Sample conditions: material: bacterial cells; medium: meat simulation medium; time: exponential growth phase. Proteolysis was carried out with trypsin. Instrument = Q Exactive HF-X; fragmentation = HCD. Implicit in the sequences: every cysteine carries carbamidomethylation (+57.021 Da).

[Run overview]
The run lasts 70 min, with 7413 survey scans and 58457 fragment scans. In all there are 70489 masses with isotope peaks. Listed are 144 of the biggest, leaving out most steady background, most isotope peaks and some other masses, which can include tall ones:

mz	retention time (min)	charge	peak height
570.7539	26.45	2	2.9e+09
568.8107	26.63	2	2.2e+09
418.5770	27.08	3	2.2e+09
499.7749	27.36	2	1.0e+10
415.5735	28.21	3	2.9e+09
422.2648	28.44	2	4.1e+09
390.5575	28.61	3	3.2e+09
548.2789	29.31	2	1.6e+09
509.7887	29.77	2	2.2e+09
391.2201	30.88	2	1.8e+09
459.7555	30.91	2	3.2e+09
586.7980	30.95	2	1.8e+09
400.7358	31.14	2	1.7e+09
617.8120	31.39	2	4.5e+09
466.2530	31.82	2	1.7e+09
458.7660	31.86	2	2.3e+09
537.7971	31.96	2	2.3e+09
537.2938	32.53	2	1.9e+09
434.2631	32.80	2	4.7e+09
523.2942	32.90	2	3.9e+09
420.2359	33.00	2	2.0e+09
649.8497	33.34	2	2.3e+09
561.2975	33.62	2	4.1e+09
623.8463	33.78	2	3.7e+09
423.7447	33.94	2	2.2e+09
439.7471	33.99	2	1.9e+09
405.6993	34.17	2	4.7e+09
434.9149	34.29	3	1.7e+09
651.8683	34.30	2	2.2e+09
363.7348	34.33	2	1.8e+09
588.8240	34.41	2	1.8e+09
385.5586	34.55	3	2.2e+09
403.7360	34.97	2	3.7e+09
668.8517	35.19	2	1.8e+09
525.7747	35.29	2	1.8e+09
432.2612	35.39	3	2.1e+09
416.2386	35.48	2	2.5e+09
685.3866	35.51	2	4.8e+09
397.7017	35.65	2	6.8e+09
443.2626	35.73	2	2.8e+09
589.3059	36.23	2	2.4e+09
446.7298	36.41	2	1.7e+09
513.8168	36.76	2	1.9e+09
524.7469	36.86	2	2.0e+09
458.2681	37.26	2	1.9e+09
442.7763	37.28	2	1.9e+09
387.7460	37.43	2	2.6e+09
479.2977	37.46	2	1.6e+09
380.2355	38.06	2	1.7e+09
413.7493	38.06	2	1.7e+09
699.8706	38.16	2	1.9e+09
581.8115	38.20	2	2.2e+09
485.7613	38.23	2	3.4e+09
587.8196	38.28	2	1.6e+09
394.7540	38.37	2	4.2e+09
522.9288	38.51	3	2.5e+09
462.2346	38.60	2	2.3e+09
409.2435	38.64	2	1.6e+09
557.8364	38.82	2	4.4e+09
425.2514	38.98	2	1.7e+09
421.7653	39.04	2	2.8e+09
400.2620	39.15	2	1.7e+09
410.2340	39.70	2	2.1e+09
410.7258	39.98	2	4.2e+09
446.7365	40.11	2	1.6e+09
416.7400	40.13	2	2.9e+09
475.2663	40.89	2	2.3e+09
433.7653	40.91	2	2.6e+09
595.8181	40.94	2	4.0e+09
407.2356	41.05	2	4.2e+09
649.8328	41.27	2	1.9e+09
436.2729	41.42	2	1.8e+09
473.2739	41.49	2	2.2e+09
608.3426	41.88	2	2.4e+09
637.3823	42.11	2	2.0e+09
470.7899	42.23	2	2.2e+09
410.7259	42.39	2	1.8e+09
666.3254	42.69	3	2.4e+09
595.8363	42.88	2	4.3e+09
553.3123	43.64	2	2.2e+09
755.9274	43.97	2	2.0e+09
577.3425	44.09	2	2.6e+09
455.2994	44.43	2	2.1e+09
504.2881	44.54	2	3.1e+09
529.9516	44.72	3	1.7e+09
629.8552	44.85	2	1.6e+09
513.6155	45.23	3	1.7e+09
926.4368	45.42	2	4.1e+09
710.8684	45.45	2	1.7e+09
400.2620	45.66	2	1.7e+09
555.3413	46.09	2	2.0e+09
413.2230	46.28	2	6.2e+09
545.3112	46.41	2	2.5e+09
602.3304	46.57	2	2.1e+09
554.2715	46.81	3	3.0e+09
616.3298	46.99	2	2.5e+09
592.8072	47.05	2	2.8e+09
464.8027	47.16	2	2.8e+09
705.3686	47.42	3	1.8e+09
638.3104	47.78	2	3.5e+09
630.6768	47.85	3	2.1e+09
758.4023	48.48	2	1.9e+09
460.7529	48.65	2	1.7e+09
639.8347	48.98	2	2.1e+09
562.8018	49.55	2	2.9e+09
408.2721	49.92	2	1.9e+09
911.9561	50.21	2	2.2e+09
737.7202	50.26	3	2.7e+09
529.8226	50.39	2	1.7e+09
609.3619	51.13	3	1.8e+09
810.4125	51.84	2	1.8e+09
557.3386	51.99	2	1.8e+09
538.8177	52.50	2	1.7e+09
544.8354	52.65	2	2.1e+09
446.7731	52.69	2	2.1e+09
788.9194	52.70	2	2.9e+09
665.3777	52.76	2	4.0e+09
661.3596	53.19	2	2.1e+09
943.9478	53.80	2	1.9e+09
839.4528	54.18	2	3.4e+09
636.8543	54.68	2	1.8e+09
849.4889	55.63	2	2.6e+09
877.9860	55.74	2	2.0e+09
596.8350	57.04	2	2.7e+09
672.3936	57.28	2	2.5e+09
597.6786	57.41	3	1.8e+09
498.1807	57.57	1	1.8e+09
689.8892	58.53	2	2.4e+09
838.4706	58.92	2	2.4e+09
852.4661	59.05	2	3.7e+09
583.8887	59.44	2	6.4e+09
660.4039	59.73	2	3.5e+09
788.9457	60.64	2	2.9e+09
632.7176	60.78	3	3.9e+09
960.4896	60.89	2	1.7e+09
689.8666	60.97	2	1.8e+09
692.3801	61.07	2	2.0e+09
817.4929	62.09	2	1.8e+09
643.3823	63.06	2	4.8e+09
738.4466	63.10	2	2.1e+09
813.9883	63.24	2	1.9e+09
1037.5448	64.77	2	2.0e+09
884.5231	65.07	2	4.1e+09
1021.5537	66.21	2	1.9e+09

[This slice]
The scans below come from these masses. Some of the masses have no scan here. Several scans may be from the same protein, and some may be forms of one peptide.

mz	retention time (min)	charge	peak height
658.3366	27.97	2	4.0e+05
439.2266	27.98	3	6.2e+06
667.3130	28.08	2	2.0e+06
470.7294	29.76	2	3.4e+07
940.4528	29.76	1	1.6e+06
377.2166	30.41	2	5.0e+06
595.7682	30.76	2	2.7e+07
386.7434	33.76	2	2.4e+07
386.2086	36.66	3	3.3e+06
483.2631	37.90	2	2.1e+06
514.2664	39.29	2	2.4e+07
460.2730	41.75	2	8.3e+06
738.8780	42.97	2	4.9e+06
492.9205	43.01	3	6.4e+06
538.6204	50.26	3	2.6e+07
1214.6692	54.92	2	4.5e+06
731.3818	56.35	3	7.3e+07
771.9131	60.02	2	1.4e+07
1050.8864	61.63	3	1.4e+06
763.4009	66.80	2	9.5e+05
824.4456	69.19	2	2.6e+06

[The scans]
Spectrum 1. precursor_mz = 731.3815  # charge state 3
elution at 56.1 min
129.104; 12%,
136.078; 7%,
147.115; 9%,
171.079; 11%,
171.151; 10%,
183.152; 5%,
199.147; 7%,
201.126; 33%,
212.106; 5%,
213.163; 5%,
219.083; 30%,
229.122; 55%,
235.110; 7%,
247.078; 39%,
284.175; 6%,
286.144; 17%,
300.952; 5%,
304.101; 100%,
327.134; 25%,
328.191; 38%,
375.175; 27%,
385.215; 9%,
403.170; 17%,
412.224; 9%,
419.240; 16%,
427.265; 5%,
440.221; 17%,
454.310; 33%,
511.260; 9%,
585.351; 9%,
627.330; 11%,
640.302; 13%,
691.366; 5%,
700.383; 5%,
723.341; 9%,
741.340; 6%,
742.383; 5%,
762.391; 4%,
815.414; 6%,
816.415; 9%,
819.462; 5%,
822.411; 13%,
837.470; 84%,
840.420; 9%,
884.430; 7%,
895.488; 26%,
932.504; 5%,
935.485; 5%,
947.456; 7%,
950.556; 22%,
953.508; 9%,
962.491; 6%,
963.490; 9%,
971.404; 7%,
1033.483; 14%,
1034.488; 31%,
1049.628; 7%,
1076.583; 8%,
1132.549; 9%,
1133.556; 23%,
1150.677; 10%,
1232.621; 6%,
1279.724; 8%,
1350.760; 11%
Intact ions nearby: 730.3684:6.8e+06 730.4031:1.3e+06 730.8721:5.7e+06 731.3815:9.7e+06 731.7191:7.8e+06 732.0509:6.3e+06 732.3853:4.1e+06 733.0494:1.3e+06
Proposed peptides:
1. DMGVPNDIAETVIPLGANTHK | 0.99
What each peak is: y1-H2O (129.104); y1 (147.115); internal TV (201.126); internal PN (212.106); internal VI (213.163); a2 (219.083); internal DI (229.122); b2 (247.078); y2 (284.175); b3 (304.101); internal PND (327.134); a4 (375.175); b4 (403.170); y8++ (419.240); internal PNDI (440.221); internal PNDIA (511.260); y6 (627.330); internal PNDIAE (640.302); y8-H2O (819.462); y8 (837.470); y17++ (895.488); y9 (950.556); y10 (1049.628); y11 (1150.677); y12 (1279.724); y13 (1350.760)

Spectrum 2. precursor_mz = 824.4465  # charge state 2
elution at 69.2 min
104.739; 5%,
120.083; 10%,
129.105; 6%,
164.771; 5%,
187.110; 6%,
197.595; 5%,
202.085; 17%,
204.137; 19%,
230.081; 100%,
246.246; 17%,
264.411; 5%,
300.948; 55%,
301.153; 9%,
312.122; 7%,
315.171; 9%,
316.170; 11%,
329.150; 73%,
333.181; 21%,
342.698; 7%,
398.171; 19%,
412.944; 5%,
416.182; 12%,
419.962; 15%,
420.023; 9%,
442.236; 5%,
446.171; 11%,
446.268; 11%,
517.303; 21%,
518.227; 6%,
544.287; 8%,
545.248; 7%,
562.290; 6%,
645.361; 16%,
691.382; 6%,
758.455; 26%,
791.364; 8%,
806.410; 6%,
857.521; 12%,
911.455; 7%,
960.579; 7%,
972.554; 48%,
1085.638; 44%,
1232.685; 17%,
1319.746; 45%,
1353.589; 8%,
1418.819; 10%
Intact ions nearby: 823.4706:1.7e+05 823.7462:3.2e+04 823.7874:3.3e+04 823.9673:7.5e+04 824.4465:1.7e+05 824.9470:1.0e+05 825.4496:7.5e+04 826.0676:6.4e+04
Proposed peptides:
1. NDVSFLDVIQAIEGK | 0.99
What each peak is: immonium F (120.083); y1-H2O (129.105); y2-NH3 (187.110); a2 (202.085); y2 (204.137); b2 (230.081); a3 (301.153); b3-NH3 (312.122); y3-H2O (315.171); b3 (329.150); y3 (333.181); b4-H2O (398.171); b4 (416.182); internal QAIE (442.236); y4 (446.268); y5 (517.303); b5-H2O (545.248); y6 (645.361); y7 (758.455); b7 (791.364); y8 (857.521); y9 (972.554); y10 (1085.638); y11 (1232.685); y12 (1319.746); y13 (1418.819)

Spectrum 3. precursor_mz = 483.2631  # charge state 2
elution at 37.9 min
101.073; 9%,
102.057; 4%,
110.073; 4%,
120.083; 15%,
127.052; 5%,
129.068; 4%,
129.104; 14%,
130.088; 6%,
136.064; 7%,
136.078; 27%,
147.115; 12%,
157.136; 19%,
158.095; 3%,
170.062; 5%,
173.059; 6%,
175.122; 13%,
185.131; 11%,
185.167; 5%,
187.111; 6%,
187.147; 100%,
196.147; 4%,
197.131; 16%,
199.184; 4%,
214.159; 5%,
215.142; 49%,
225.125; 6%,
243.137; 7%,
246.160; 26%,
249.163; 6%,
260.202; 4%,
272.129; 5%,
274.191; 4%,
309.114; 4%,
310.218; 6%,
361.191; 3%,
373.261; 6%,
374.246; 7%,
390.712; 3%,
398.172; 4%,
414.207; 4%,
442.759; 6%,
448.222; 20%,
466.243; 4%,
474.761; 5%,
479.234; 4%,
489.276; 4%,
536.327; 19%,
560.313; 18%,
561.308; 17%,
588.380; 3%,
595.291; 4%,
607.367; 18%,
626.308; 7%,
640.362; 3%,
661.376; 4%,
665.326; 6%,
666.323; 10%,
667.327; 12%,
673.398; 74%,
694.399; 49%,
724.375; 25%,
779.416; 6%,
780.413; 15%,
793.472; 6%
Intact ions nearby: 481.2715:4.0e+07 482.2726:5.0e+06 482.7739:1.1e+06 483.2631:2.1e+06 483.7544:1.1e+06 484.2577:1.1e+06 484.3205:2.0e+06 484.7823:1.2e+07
Proposed peptides:
1. GDVSAYVVR | 0.99
What each peak is: immonium Y (136.078); y1-NH3 (158.095); b2 (173.059); y1 (175.122); b3 (272.129); y2 (274.191); y3 (373.261); y4 (536.327); y5 (607.367); y6 (694.399); y7 (793.472)
Likely co-fragmented peptide: EIYLSDAR/2 at m/z 483.76, with b2 (243.137); y2 (246.160); y3 (361.191); y4 (448.222); y5 (561.308); y6 (724.375)

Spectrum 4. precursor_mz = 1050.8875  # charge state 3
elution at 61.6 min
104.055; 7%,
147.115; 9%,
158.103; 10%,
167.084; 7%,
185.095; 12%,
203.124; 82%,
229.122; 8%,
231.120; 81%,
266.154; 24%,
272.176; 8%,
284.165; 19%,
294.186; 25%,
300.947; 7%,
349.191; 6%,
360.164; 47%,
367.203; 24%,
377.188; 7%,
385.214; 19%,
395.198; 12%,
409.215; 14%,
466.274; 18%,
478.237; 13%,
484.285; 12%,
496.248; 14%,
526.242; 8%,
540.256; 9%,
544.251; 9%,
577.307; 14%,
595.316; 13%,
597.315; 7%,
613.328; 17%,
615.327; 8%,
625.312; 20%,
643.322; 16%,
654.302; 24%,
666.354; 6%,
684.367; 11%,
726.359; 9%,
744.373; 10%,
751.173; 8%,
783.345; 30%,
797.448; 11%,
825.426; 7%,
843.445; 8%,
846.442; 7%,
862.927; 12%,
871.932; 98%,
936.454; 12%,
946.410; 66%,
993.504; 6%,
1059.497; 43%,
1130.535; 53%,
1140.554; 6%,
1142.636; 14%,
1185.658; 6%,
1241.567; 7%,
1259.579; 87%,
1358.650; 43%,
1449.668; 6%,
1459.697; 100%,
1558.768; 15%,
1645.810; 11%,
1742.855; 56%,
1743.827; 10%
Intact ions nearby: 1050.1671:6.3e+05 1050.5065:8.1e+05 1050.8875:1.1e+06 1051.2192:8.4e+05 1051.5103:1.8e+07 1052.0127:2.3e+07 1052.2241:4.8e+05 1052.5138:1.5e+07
Proposed peptides:
1. FIHFGQLTQLITNDPTAIM(+15.99)FSAGNEQLK | 0.60
What each peak is: immonium M (104.055); y1 (147.115); y5-H2O (613.328); y8 (846.442); y9 (993.504); y10 (1140.554); b10 (1185.658)

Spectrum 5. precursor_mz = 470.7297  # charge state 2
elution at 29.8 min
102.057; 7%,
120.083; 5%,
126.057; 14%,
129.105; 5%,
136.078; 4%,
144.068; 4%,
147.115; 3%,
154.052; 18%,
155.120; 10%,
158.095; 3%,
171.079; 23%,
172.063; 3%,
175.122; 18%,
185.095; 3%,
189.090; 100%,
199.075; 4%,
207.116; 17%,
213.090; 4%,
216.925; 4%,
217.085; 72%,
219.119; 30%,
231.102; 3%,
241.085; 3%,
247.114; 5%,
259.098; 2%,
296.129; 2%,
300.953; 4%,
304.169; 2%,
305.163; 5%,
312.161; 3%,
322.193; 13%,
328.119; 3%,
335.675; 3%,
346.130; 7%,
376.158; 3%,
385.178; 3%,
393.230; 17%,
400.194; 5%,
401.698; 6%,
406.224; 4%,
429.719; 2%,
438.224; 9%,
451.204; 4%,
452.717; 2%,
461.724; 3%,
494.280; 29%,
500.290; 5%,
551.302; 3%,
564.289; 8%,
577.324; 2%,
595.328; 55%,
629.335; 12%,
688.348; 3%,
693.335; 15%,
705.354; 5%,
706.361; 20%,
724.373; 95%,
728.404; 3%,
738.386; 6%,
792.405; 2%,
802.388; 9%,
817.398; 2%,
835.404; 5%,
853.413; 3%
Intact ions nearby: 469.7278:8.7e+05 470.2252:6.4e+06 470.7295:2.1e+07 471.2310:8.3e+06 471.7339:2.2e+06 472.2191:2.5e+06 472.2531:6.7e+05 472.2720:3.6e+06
Proposed peptides:
1. SEETTAFR | 0.99
What each peak is: immonium E (102.057); immonium F (120.083); y1-NH3 (158.095); y1 (175.122); a2 (189.090); b2-H2O (199.075); internal ET-H2O (213.090); b2 (217.085); internal ET (231.102); internal EE-H2O (241.085); internal EE (259.098); y2-NH3 (305.163); y2 (322.193); b3-H2O (328.119); b3 (346.130); y3 (393.230); precursor-H2O++ (461.724); y4 (494.280); y5 (595.328); y6-H2O (706.361); y6 (724.373); y7-H2O (835.404); y7 (853.413)
Likely co-fragmented peptide: M(+15.99)VELM(+15.99)ER/2 at m/z 470.23, with b2 (247.114); y2 (304.169); b3 (376.158); y3 (451.204); y4 (564.289); y5 (693.335); y6 (792.405)

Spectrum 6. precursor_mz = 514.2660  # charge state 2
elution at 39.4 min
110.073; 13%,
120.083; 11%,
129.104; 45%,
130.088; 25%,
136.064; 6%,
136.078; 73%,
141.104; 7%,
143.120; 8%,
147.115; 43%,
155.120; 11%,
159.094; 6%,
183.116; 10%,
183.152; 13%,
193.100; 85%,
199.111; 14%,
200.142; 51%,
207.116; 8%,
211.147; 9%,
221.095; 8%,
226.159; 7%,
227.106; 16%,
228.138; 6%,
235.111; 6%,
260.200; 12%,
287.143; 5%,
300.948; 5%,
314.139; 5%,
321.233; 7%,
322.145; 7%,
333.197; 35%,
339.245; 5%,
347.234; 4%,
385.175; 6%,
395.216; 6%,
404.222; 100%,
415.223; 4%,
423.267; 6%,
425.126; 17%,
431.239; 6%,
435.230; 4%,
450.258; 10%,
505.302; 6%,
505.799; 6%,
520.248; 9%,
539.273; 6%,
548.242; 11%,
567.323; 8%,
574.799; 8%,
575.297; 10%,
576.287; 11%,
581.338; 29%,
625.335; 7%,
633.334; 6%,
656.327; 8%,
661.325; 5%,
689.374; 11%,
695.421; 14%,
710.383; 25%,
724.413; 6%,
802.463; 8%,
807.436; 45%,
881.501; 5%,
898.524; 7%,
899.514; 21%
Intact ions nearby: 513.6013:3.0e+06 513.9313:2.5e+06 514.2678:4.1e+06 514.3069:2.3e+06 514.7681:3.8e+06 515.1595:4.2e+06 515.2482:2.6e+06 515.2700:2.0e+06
Proposed peptides:
1. GYPESAYLK | 0.99
What each peak is: y1-H2O (129.104); y1-NH3 (130.088); immonium Y (136.078); y1 (147.115); a2 (193.100); internal PE-CO (199.111); internal AY-CO (207.116); b2 (221.095); internal PE (227.106); internal AY (235.111); y2 (260.200); internal PES (314.139); internal SAY (322.145); internal PESA (385.175); y7-H2O++ (395.216); y7++ (404.222); y3 (423.267); internal SAYL (435.230); internal PESAY (548.242); y5 (581.338); internal PESAYL (661.325); y6 (710.383); y7 (807.436)

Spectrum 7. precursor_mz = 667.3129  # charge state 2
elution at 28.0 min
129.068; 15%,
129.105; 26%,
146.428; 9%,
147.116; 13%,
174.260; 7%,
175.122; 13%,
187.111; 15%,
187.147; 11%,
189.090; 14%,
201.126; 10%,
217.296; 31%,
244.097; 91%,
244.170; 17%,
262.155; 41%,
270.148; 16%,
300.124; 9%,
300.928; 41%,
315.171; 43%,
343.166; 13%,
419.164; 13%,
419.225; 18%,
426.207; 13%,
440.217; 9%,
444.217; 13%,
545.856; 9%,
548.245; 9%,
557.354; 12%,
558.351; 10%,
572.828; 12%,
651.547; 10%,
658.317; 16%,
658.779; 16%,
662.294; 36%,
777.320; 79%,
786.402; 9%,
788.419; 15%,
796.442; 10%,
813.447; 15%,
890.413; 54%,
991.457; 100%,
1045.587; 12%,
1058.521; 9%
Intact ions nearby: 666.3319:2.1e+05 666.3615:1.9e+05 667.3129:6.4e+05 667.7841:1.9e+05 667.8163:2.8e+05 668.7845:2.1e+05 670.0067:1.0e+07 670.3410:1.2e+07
Proposed peptides:
1. AGDVTIDNNGDSR | 0.99
What each peak is: b2 (129.068); y1 (175.122); internal VT (201.126); b3 (244.097); y2 (262.155); a4 (315.171); b4 (343.166); b5-H2O (426.207); b5 (444.217); y5 (548.245); precursor-H2O++ (658.317); y6 (662.294); y7 (777.320); y8 (890.413); y9 (991.457)

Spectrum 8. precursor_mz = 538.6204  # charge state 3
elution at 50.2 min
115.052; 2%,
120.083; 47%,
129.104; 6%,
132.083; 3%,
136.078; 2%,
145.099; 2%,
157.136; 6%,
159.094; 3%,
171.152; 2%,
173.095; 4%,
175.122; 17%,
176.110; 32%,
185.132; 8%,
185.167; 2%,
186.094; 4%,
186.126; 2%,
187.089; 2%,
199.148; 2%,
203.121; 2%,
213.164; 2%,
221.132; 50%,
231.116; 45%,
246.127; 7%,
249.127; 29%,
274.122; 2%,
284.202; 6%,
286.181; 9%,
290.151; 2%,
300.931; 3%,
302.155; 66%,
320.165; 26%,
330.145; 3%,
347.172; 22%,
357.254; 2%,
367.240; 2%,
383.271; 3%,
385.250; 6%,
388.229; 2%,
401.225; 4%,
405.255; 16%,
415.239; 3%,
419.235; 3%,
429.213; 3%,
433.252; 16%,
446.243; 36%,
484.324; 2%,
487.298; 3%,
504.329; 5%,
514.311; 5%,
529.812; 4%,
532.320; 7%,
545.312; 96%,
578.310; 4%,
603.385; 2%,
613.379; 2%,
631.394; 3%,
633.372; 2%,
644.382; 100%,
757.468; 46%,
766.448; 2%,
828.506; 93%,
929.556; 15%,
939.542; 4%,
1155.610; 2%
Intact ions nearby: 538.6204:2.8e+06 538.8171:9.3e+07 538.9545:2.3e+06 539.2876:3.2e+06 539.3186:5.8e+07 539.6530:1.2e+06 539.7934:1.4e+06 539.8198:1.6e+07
Proposed peptides:
1. SWGKPYEYLELTK | 0.90
What each peak is: immonium Y (136.078); immonium W (159.094); a2 (246.127); b2 (274.122); y9++ (578.310); y6 (766.448); y9 (1155.610)

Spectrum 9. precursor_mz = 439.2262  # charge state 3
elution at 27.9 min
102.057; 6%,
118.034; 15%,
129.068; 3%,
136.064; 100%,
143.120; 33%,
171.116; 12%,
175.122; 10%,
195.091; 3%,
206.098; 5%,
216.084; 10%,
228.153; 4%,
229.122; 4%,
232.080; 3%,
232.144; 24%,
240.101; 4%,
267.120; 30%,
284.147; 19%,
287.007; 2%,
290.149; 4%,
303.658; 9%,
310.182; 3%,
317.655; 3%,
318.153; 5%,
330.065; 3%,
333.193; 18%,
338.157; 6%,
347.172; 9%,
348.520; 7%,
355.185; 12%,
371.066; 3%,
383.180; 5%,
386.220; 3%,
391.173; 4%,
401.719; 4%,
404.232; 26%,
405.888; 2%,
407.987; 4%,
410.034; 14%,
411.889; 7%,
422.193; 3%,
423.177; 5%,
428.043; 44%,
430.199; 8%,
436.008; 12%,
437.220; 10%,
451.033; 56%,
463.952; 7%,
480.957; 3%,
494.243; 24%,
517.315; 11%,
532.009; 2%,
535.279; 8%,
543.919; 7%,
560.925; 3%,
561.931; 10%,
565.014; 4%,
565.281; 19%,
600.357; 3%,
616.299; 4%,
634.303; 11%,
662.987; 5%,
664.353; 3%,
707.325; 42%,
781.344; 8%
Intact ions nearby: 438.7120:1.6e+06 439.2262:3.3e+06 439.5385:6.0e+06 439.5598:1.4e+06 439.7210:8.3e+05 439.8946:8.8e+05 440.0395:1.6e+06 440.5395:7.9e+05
Proposed peptides:
1. EQGHTVM(+15.99)IATGR | 0.99
What each peak is: a1 (102.057); y1 (175.122); y2 (232.144); b2-H2O (240.101); b6-H2O++ (317.655); y3 (333.193); y4-H2O (386.220); b7-H2O++ (391.173); y4 (404.232); y5 (517.315); y6-CH4SO (600.357); b6-H2O (634.303); y6 (664.353); b7-H2O (781.344)

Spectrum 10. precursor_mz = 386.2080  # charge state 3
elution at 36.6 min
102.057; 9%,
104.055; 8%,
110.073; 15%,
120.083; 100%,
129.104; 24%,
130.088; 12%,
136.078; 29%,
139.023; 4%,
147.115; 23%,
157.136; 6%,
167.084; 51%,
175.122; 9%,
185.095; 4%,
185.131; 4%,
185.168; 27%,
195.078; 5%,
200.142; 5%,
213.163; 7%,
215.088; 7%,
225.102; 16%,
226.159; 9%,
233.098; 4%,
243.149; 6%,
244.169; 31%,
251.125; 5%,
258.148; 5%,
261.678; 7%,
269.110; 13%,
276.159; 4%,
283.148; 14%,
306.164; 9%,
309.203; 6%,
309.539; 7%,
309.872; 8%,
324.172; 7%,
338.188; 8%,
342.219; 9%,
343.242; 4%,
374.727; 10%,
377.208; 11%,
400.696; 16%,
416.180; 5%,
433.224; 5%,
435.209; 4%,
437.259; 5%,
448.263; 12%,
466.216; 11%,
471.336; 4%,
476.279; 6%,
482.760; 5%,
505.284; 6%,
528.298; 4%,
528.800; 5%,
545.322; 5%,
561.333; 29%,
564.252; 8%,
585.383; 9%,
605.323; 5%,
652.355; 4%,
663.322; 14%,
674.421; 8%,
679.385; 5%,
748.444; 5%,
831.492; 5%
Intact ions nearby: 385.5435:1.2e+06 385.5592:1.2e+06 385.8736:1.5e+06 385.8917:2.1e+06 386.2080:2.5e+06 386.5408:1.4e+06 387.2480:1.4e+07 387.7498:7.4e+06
Proposed peptides:
1. EMFYNKVPK picked at isotope +1 | 0.99
What each peak is: a1 (102.057); immonium M (104.055); immonium F (120.083); y1-H2O (129.104); y1-NH3 (130.088); immonium Y (136.078); y1 (147.115); y2-H2O (226.159); a2 (233.098); y2 (244.169); internal NKV (342.219); y3 (343.242); y6++ (374.727); y7++ (448.263); y4 (471.336); internal YNKV (505.284); y5 (585.383); y6 (748.444)

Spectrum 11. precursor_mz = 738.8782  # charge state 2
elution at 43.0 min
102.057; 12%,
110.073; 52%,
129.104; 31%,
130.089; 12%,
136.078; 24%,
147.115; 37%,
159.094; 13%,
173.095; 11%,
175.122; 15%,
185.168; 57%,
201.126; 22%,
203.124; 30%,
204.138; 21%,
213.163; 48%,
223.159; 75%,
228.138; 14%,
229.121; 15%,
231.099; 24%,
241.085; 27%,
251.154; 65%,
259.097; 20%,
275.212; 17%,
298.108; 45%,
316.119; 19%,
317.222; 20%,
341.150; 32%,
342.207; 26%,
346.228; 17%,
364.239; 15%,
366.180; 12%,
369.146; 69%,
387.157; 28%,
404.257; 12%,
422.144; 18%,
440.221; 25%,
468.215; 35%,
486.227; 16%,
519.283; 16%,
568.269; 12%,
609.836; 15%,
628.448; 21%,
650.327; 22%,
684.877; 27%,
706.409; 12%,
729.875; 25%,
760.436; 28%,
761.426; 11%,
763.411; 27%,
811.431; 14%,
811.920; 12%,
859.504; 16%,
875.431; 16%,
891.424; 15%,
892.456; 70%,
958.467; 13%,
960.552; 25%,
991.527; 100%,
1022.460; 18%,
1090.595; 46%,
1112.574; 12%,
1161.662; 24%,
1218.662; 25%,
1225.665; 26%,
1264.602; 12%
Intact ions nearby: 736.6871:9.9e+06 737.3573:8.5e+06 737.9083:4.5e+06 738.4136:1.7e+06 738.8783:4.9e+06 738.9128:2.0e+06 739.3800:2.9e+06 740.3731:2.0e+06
Proposed peptides:
1. EEGAVVELMDEKK | 0.99
What each peak is: a1 (102.057); y1-H2O (129.104); y1-NH3 (130.089); y1 (147.115); internal VE-CO (201.126); internal GAV (228.138); internal VE (229.121); a2 (231.099); b2-H2O (241.085); b2 (259.097); y2 (275.212); b3-H2O (298.108); b3 (316.119); internal VEL (342.207); b4-H2O (369.146); b4 (387.157); y3 (404.257); b5-H2O (468.215); b5 (486.227); y4 (519.283); y11++ (609.836); y5 (650.327); precursor-H2O++ (729.875); y6 (763.411); y7-NH3 (875.431); y7 (892.456); b9 (958.467); y8 (991.527); y9 (1090.595); y11 (1218.662)

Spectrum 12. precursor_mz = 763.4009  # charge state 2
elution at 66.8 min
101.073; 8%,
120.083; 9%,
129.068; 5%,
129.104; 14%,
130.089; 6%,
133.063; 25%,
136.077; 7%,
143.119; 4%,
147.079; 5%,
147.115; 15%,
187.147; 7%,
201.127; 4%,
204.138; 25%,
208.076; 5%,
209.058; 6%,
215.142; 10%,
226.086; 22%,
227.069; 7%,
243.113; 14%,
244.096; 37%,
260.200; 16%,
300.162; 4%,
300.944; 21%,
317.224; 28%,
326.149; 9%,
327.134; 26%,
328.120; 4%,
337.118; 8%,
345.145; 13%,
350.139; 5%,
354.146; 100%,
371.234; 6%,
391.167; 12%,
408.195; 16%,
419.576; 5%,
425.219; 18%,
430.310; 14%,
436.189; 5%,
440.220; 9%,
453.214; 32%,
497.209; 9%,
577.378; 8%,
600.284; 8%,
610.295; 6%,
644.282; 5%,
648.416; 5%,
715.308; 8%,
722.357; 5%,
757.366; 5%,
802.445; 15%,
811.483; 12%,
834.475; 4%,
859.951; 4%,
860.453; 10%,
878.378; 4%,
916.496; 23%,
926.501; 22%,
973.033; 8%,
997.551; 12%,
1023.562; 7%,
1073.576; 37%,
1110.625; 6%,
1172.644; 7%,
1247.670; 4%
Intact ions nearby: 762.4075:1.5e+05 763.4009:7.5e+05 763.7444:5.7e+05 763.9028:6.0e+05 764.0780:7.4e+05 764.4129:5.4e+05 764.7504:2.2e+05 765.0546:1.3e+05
Proposed peptides:
1. (-17.03)-QNQVFDYAFILGK | 0.99
What each peak is: immonium Q (101.073); immonium F (120.083); y1-H2O (129.104); y1-NH3 (130.089); immonium Y (136.077); y1 (147.115); y2 (204.138); b2-H2O (208.076); b2-NH3 (209.058); b2 (226.086); internal NQ (243.113); y3 (317.224); a3 (326.149); b3-NH3 (337.118); internal DYA (350.139); b3 (354.146); a4 (425.219); y4 (430.310); b4-NH3 (436.189); b4 (453.214); internal FDYA (497.209); y5 (577.378); b5 (600.284); y6 (648.416); b6 (715.308); y7 (811.483); b7 (878.378); y8 (926.501); y9 (1073.576); y10 (1172.644)

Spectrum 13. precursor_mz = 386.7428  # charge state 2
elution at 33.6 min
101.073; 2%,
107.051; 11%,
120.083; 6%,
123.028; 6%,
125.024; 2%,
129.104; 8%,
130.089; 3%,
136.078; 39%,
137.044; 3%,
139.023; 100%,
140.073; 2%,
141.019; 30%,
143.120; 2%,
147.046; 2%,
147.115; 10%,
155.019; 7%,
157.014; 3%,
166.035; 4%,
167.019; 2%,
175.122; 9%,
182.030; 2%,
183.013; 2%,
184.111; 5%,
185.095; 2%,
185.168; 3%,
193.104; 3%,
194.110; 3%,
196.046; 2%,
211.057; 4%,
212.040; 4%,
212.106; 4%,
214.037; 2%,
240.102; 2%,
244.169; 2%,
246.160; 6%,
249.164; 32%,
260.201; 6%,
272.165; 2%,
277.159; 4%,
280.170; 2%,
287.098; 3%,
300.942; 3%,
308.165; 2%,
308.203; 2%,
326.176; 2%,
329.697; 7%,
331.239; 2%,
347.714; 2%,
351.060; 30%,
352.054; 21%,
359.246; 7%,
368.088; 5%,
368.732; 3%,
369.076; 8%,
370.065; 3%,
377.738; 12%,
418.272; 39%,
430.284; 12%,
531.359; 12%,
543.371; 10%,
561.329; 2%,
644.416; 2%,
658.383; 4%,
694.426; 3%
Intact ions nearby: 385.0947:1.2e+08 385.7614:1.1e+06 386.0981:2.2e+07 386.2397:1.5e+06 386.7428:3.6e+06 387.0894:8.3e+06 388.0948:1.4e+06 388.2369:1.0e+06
Proposed peptides:
1. QTLAIAR | 0.90
What each peak is: a1 (101.073); y1 (175.122); b2-H2O (212.106); y2 (246.160); b3-NH3 (326.176); y3 (359.246); precursor-H2O++ (377.738); y4 (430.284); y5 (543.371); y6 (644.416)

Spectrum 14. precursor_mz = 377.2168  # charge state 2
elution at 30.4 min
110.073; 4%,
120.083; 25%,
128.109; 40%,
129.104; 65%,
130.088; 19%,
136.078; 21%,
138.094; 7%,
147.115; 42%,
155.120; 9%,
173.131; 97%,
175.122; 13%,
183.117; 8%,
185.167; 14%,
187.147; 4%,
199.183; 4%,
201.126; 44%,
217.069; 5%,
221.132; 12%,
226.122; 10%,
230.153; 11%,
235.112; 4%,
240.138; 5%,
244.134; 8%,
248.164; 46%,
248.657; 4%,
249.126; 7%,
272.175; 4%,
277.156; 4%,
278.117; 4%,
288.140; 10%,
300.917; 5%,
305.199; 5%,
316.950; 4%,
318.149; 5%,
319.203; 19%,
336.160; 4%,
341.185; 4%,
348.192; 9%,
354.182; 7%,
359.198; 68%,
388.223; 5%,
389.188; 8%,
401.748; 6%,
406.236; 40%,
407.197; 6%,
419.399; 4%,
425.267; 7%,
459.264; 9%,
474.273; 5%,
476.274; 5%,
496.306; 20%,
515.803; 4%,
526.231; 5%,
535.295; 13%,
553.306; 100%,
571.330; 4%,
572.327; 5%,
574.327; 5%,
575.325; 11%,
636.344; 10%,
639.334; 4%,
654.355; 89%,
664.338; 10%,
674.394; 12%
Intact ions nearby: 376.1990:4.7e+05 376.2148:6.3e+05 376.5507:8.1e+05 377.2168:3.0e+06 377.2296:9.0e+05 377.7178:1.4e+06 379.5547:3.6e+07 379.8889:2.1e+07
Proposed peptides:
1. VTFSATK | 0.99
What each peak is: immonium F (120.083); y1-H2O (129.104); y1-NH3 (130.088); y1 (147.115); a2 (173.131); b2-H2O (183.117); b2 (201.126); internal TF-CO (221.132); y2-H2O (230.153); internal FS (235.112); y2 (248.164); internal TF (249.126); y5++ (277.156); internal TFS-H2O (318.149); y3 (319.203); internal TFS (336.160); b3 (348.192); y4-H2O (388.223); y4 (406.236); internal TFSA (407.197); y5-H2O (535.295); y5 (553.306); y6-H2O (636.344); y6 (654.355)

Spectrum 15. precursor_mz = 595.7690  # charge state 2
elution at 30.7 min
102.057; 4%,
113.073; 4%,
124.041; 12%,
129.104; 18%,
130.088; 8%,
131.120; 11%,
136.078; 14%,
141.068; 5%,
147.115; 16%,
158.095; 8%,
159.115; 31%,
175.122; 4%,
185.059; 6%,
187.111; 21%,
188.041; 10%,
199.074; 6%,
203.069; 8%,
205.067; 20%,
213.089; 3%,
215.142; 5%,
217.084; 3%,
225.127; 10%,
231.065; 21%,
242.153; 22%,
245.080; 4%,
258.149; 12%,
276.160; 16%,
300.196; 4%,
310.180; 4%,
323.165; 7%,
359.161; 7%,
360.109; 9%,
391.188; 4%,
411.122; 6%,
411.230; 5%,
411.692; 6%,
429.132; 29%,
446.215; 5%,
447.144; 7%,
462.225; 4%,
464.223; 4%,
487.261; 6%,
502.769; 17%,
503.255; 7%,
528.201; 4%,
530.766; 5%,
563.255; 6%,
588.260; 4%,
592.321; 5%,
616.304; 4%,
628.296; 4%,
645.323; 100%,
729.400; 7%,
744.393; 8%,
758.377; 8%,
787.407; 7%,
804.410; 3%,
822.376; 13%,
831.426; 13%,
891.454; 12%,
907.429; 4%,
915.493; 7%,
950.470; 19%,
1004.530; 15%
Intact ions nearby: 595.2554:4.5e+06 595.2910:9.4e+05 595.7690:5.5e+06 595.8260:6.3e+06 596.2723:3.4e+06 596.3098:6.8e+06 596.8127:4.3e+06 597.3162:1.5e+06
Proposed peptides:
1. DDESVPQNMR | 0.99
What each peak is: immonium E (102.057); y1-NH3 (158.095); y1 (175.122); a2 (203.069); b2 (231.065); y5++ (323.165); b3 (360.109); b4-H2O (429.132); b4 (447.144); b5-H2O (528.201); y5-NH3 (628.296); y5 (645.323); y6 (744.393); y7 (831.426)

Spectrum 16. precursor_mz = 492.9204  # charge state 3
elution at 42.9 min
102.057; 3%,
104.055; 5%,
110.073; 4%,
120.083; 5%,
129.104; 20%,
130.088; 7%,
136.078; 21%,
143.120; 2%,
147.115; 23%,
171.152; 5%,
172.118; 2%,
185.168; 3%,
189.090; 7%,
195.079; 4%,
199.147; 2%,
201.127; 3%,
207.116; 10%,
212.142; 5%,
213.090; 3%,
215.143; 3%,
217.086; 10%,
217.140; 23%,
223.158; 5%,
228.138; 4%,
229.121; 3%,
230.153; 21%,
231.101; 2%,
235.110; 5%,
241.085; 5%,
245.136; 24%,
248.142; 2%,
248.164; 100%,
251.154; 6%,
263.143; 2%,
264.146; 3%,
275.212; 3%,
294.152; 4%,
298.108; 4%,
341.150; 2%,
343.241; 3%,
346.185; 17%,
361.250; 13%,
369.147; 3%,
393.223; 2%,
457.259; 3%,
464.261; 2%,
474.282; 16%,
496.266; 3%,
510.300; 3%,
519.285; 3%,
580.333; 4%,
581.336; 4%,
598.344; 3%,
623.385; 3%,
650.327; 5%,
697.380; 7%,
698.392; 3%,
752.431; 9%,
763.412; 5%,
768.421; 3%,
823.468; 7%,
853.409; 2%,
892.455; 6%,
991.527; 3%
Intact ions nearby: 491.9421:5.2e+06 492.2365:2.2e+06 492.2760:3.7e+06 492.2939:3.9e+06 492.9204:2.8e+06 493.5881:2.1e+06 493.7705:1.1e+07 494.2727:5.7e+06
The same neutral mass as scan 11, at another charge and at about the same time. Recurring here: scan 11's y1, y2, y4, y5, y6, y7 and y8.
Proposed peptides:
1. EEGAVVELMDEKK | 0.99
What each peak is: a1 (102.057); immonium M (104.055); y1-H2O (129.104); y1-NH3 (130.088); y1 (147.115); a2 (231.101); b2-H2O (241.085); y2 (275.212); b3-H2O (298.108); b4-H2O (369.147); y8++ (496.266); y4 (519.285); y5 (650.327); y6 (763.412); y7 (892.455); y8 (991.527)
Likely co-fragmented peptide: YAEISYLK/2 at m/z 493.77, with b2 (235.110); y4 (510.300); y5 (623.385); y6 (752.431); y7 (823.468)

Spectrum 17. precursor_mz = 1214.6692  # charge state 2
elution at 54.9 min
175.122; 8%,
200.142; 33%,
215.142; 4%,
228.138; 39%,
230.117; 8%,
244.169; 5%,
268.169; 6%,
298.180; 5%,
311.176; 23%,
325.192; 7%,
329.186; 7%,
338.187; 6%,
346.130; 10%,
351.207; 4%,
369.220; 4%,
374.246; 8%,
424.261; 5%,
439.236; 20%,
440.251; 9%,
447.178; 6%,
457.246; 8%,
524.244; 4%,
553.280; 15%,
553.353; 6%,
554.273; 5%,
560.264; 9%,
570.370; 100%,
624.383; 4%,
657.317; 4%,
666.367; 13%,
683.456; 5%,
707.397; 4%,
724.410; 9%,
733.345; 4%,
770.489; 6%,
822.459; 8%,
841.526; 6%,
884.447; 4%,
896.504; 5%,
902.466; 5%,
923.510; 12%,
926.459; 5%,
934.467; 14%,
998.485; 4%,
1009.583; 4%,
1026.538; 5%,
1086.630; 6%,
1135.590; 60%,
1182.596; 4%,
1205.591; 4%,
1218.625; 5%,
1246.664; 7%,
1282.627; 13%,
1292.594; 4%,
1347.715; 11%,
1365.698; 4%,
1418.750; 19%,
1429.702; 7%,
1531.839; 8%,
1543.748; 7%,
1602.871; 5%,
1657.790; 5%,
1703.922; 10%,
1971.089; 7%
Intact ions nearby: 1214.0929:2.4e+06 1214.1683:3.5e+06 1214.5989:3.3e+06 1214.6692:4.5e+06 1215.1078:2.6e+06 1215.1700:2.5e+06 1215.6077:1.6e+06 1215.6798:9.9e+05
Proposed peptides:
1. NITQPAVTAIATCSSAASIPVNLK picked at isotope +1 | 0.99
What each peak is: a2 (200.142); internal IT (215.142); b2 (228.138); internal TQ (230.117); internal PAV (268.169); internal SIP (298.180); b3-H2O (311.176); b3 (329.186); internal PAVT (369.220); y3 (374.246); internal IPVN (424.261); b4-H2O (439.236); b4 (457.246); y5 (570.370); y6 (683.456); b7 (724.410); y7 (770.489); y8 (841.526); b9 (896.504); b10 (1009.583); y11 (1086.630); y12 (1246.664); y13 (1347.715); y14 (1418.750); y15 (1531.839); y16 (1602.871); y17 (1703.922); y20 (1971.089)

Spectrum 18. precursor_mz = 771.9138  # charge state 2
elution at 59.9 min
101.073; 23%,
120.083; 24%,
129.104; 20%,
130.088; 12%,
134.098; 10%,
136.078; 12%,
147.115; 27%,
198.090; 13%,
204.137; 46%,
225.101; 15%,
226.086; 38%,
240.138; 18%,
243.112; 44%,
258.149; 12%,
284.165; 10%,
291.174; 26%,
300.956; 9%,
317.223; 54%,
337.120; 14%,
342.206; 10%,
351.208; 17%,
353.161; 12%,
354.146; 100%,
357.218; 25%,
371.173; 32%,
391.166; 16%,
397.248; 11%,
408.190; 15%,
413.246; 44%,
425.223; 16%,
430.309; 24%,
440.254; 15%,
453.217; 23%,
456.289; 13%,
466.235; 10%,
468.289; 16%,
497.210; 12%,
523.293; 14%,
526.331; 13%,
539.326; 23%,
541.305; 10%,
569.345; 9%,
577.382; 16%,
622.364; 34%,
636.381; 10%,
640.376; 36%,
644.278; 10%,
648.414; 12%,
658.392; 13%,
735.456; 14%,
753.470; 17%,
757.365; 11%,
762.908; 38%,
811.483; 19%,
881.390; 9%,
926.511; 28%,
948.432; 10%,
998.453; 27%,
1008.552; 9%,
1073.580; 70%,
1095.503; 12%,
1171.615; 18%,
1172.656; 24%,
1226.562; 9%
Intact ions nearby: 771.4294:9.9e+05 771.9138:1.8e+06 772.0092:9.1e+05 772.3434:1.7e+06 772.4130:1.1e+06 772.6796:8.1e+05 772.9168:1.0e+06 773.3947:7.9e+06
Relative to scan 12, the neutral mass is about 17.03 Da heavier. Shared peaks include that scan's y3, y4, y5, y6, y7, y8, y9 and y10. Shifted by that mass: that scan's b2 to 243.112, b3 to 371.173.
Proposed peptides:
1. QNQVFDYAFILGK | 0.99
What each peak is: a1 (101.073); immonium F (120.083); y1-H2O (129.104); y1-NH3 (130.088); immonium Y (136.078); y1 (147.115); y2 (204.137); b2-H2O (225.101); b2-NH3 (226.086); b2 (243.112); y3 (317.223); b3-H2O (353.161); b3-NH3 (354.146); b3 (371.173); y4 (430.309); b4-NH3 (453.217); internal FDYA (497.210); y5 (577.382); y6 (648.414); precursor-H2O++ (762.908); y7 (811.483); y8 (926.511); b8-H2O (948.432); y9 (1073.580); b9-H2O (1095.503); y10 (1172.656)

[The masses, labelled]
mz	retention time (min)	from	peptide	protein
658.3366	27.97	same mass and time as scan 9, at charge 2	EQGHTVM(+15.99)IATGR	ribZC
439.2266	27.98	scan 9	EQGHTVM(+15.99)IATGR	ribZC
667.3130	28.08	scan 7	AGDVTIDNNGDSR	DUF871 domain-containing protein (A0A1D2LY42)
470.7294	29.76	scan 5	SEETTAFR	rlmI
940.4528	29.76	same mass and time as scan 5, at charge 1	SEETTAFR	rlmI
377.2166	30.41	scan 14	VTFSATK	rlmI
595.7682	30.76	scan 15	DDESVPQNMR	ribZC
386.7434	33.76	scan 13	QTLAIAR	ribZC
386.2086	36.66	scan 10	EMFYNKVPK picked at isotope +1	rlmI
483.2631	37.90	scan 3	GDVSAYVVR	DUF871 domain-containing protein (A0A1D2LY42)
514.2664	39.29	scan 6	GYPESAYLK	rlmI
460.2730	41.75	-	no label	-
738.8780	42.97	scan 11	EEGAVVELMDEKK	rlmI
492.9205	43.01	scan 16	EEGAVVELMDEKK	rlmI
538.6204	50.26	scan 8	SWGKPYEYLELTK	ribZC
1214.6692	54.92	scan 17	NITQPAVTAIATCSSAASIPVNLK picked at isotope +1	Dicarboxylate/amino acid:cation symporter (A0A1D2LYH1)
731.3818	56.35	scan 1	DMGVPNDIAETVIPLGANTHK	Dicarboxylate/amino acid:cation symporter (A0A1D2LYH1)
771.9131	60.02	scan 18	QNQVFDYAFILGK	rlmI
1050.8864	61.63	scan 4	FIHFGQLTQLITNDPTAIM(+15.99)FSAGNEQLK (uncertain)	ribZC, if the peptide is right
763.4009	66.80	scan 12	(-17.03)-QNQVFDYAFILGK	rlmI
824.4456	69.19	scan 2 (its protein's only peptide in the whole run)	NDVSFLDVIQAIEGK	Rrf2 family transcriptional regulator (A0A1D2LJY5) (rests on one peptide)

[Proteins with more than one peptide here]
- Scans 1 and 17: 2 peptides of Dicarboxylate/amino acid:cation symporter (CNY62_04585, A0A1D2LYH1). These scans cover residues 255-278 and 282-302 of its 417 residues.
- Scans 3 and 7: 2 peptides of DUF871 domain-containing protein (CNY62_04550, A0A1D2LY42). These scans cover residues 272-280 and 303-315 of its 362 residues.
- Scans 5, 6, 10, 11, 12, 14, 16 and 18: 6 peptides of Class I SAM-dependent rRNA methyltransferase (rlmI, A0A1D2K448). These scans cover residues 22-43, 66-78, 92-99, 305-311 and 376-384 of its 392 residues.
- Scans 8, 9, 13 and 15: 4 peptides of 5-amino-6-ribitylamino-2,4(1H, 3H)-pyrimidinedione 5'-phosphate phosphatase (Promiscuous) (ribZC, A0A1D2KYN2). These scans cover residues 27-45, 119-128 and 179-191 of its 276 residues. Scan 4 may belong here too.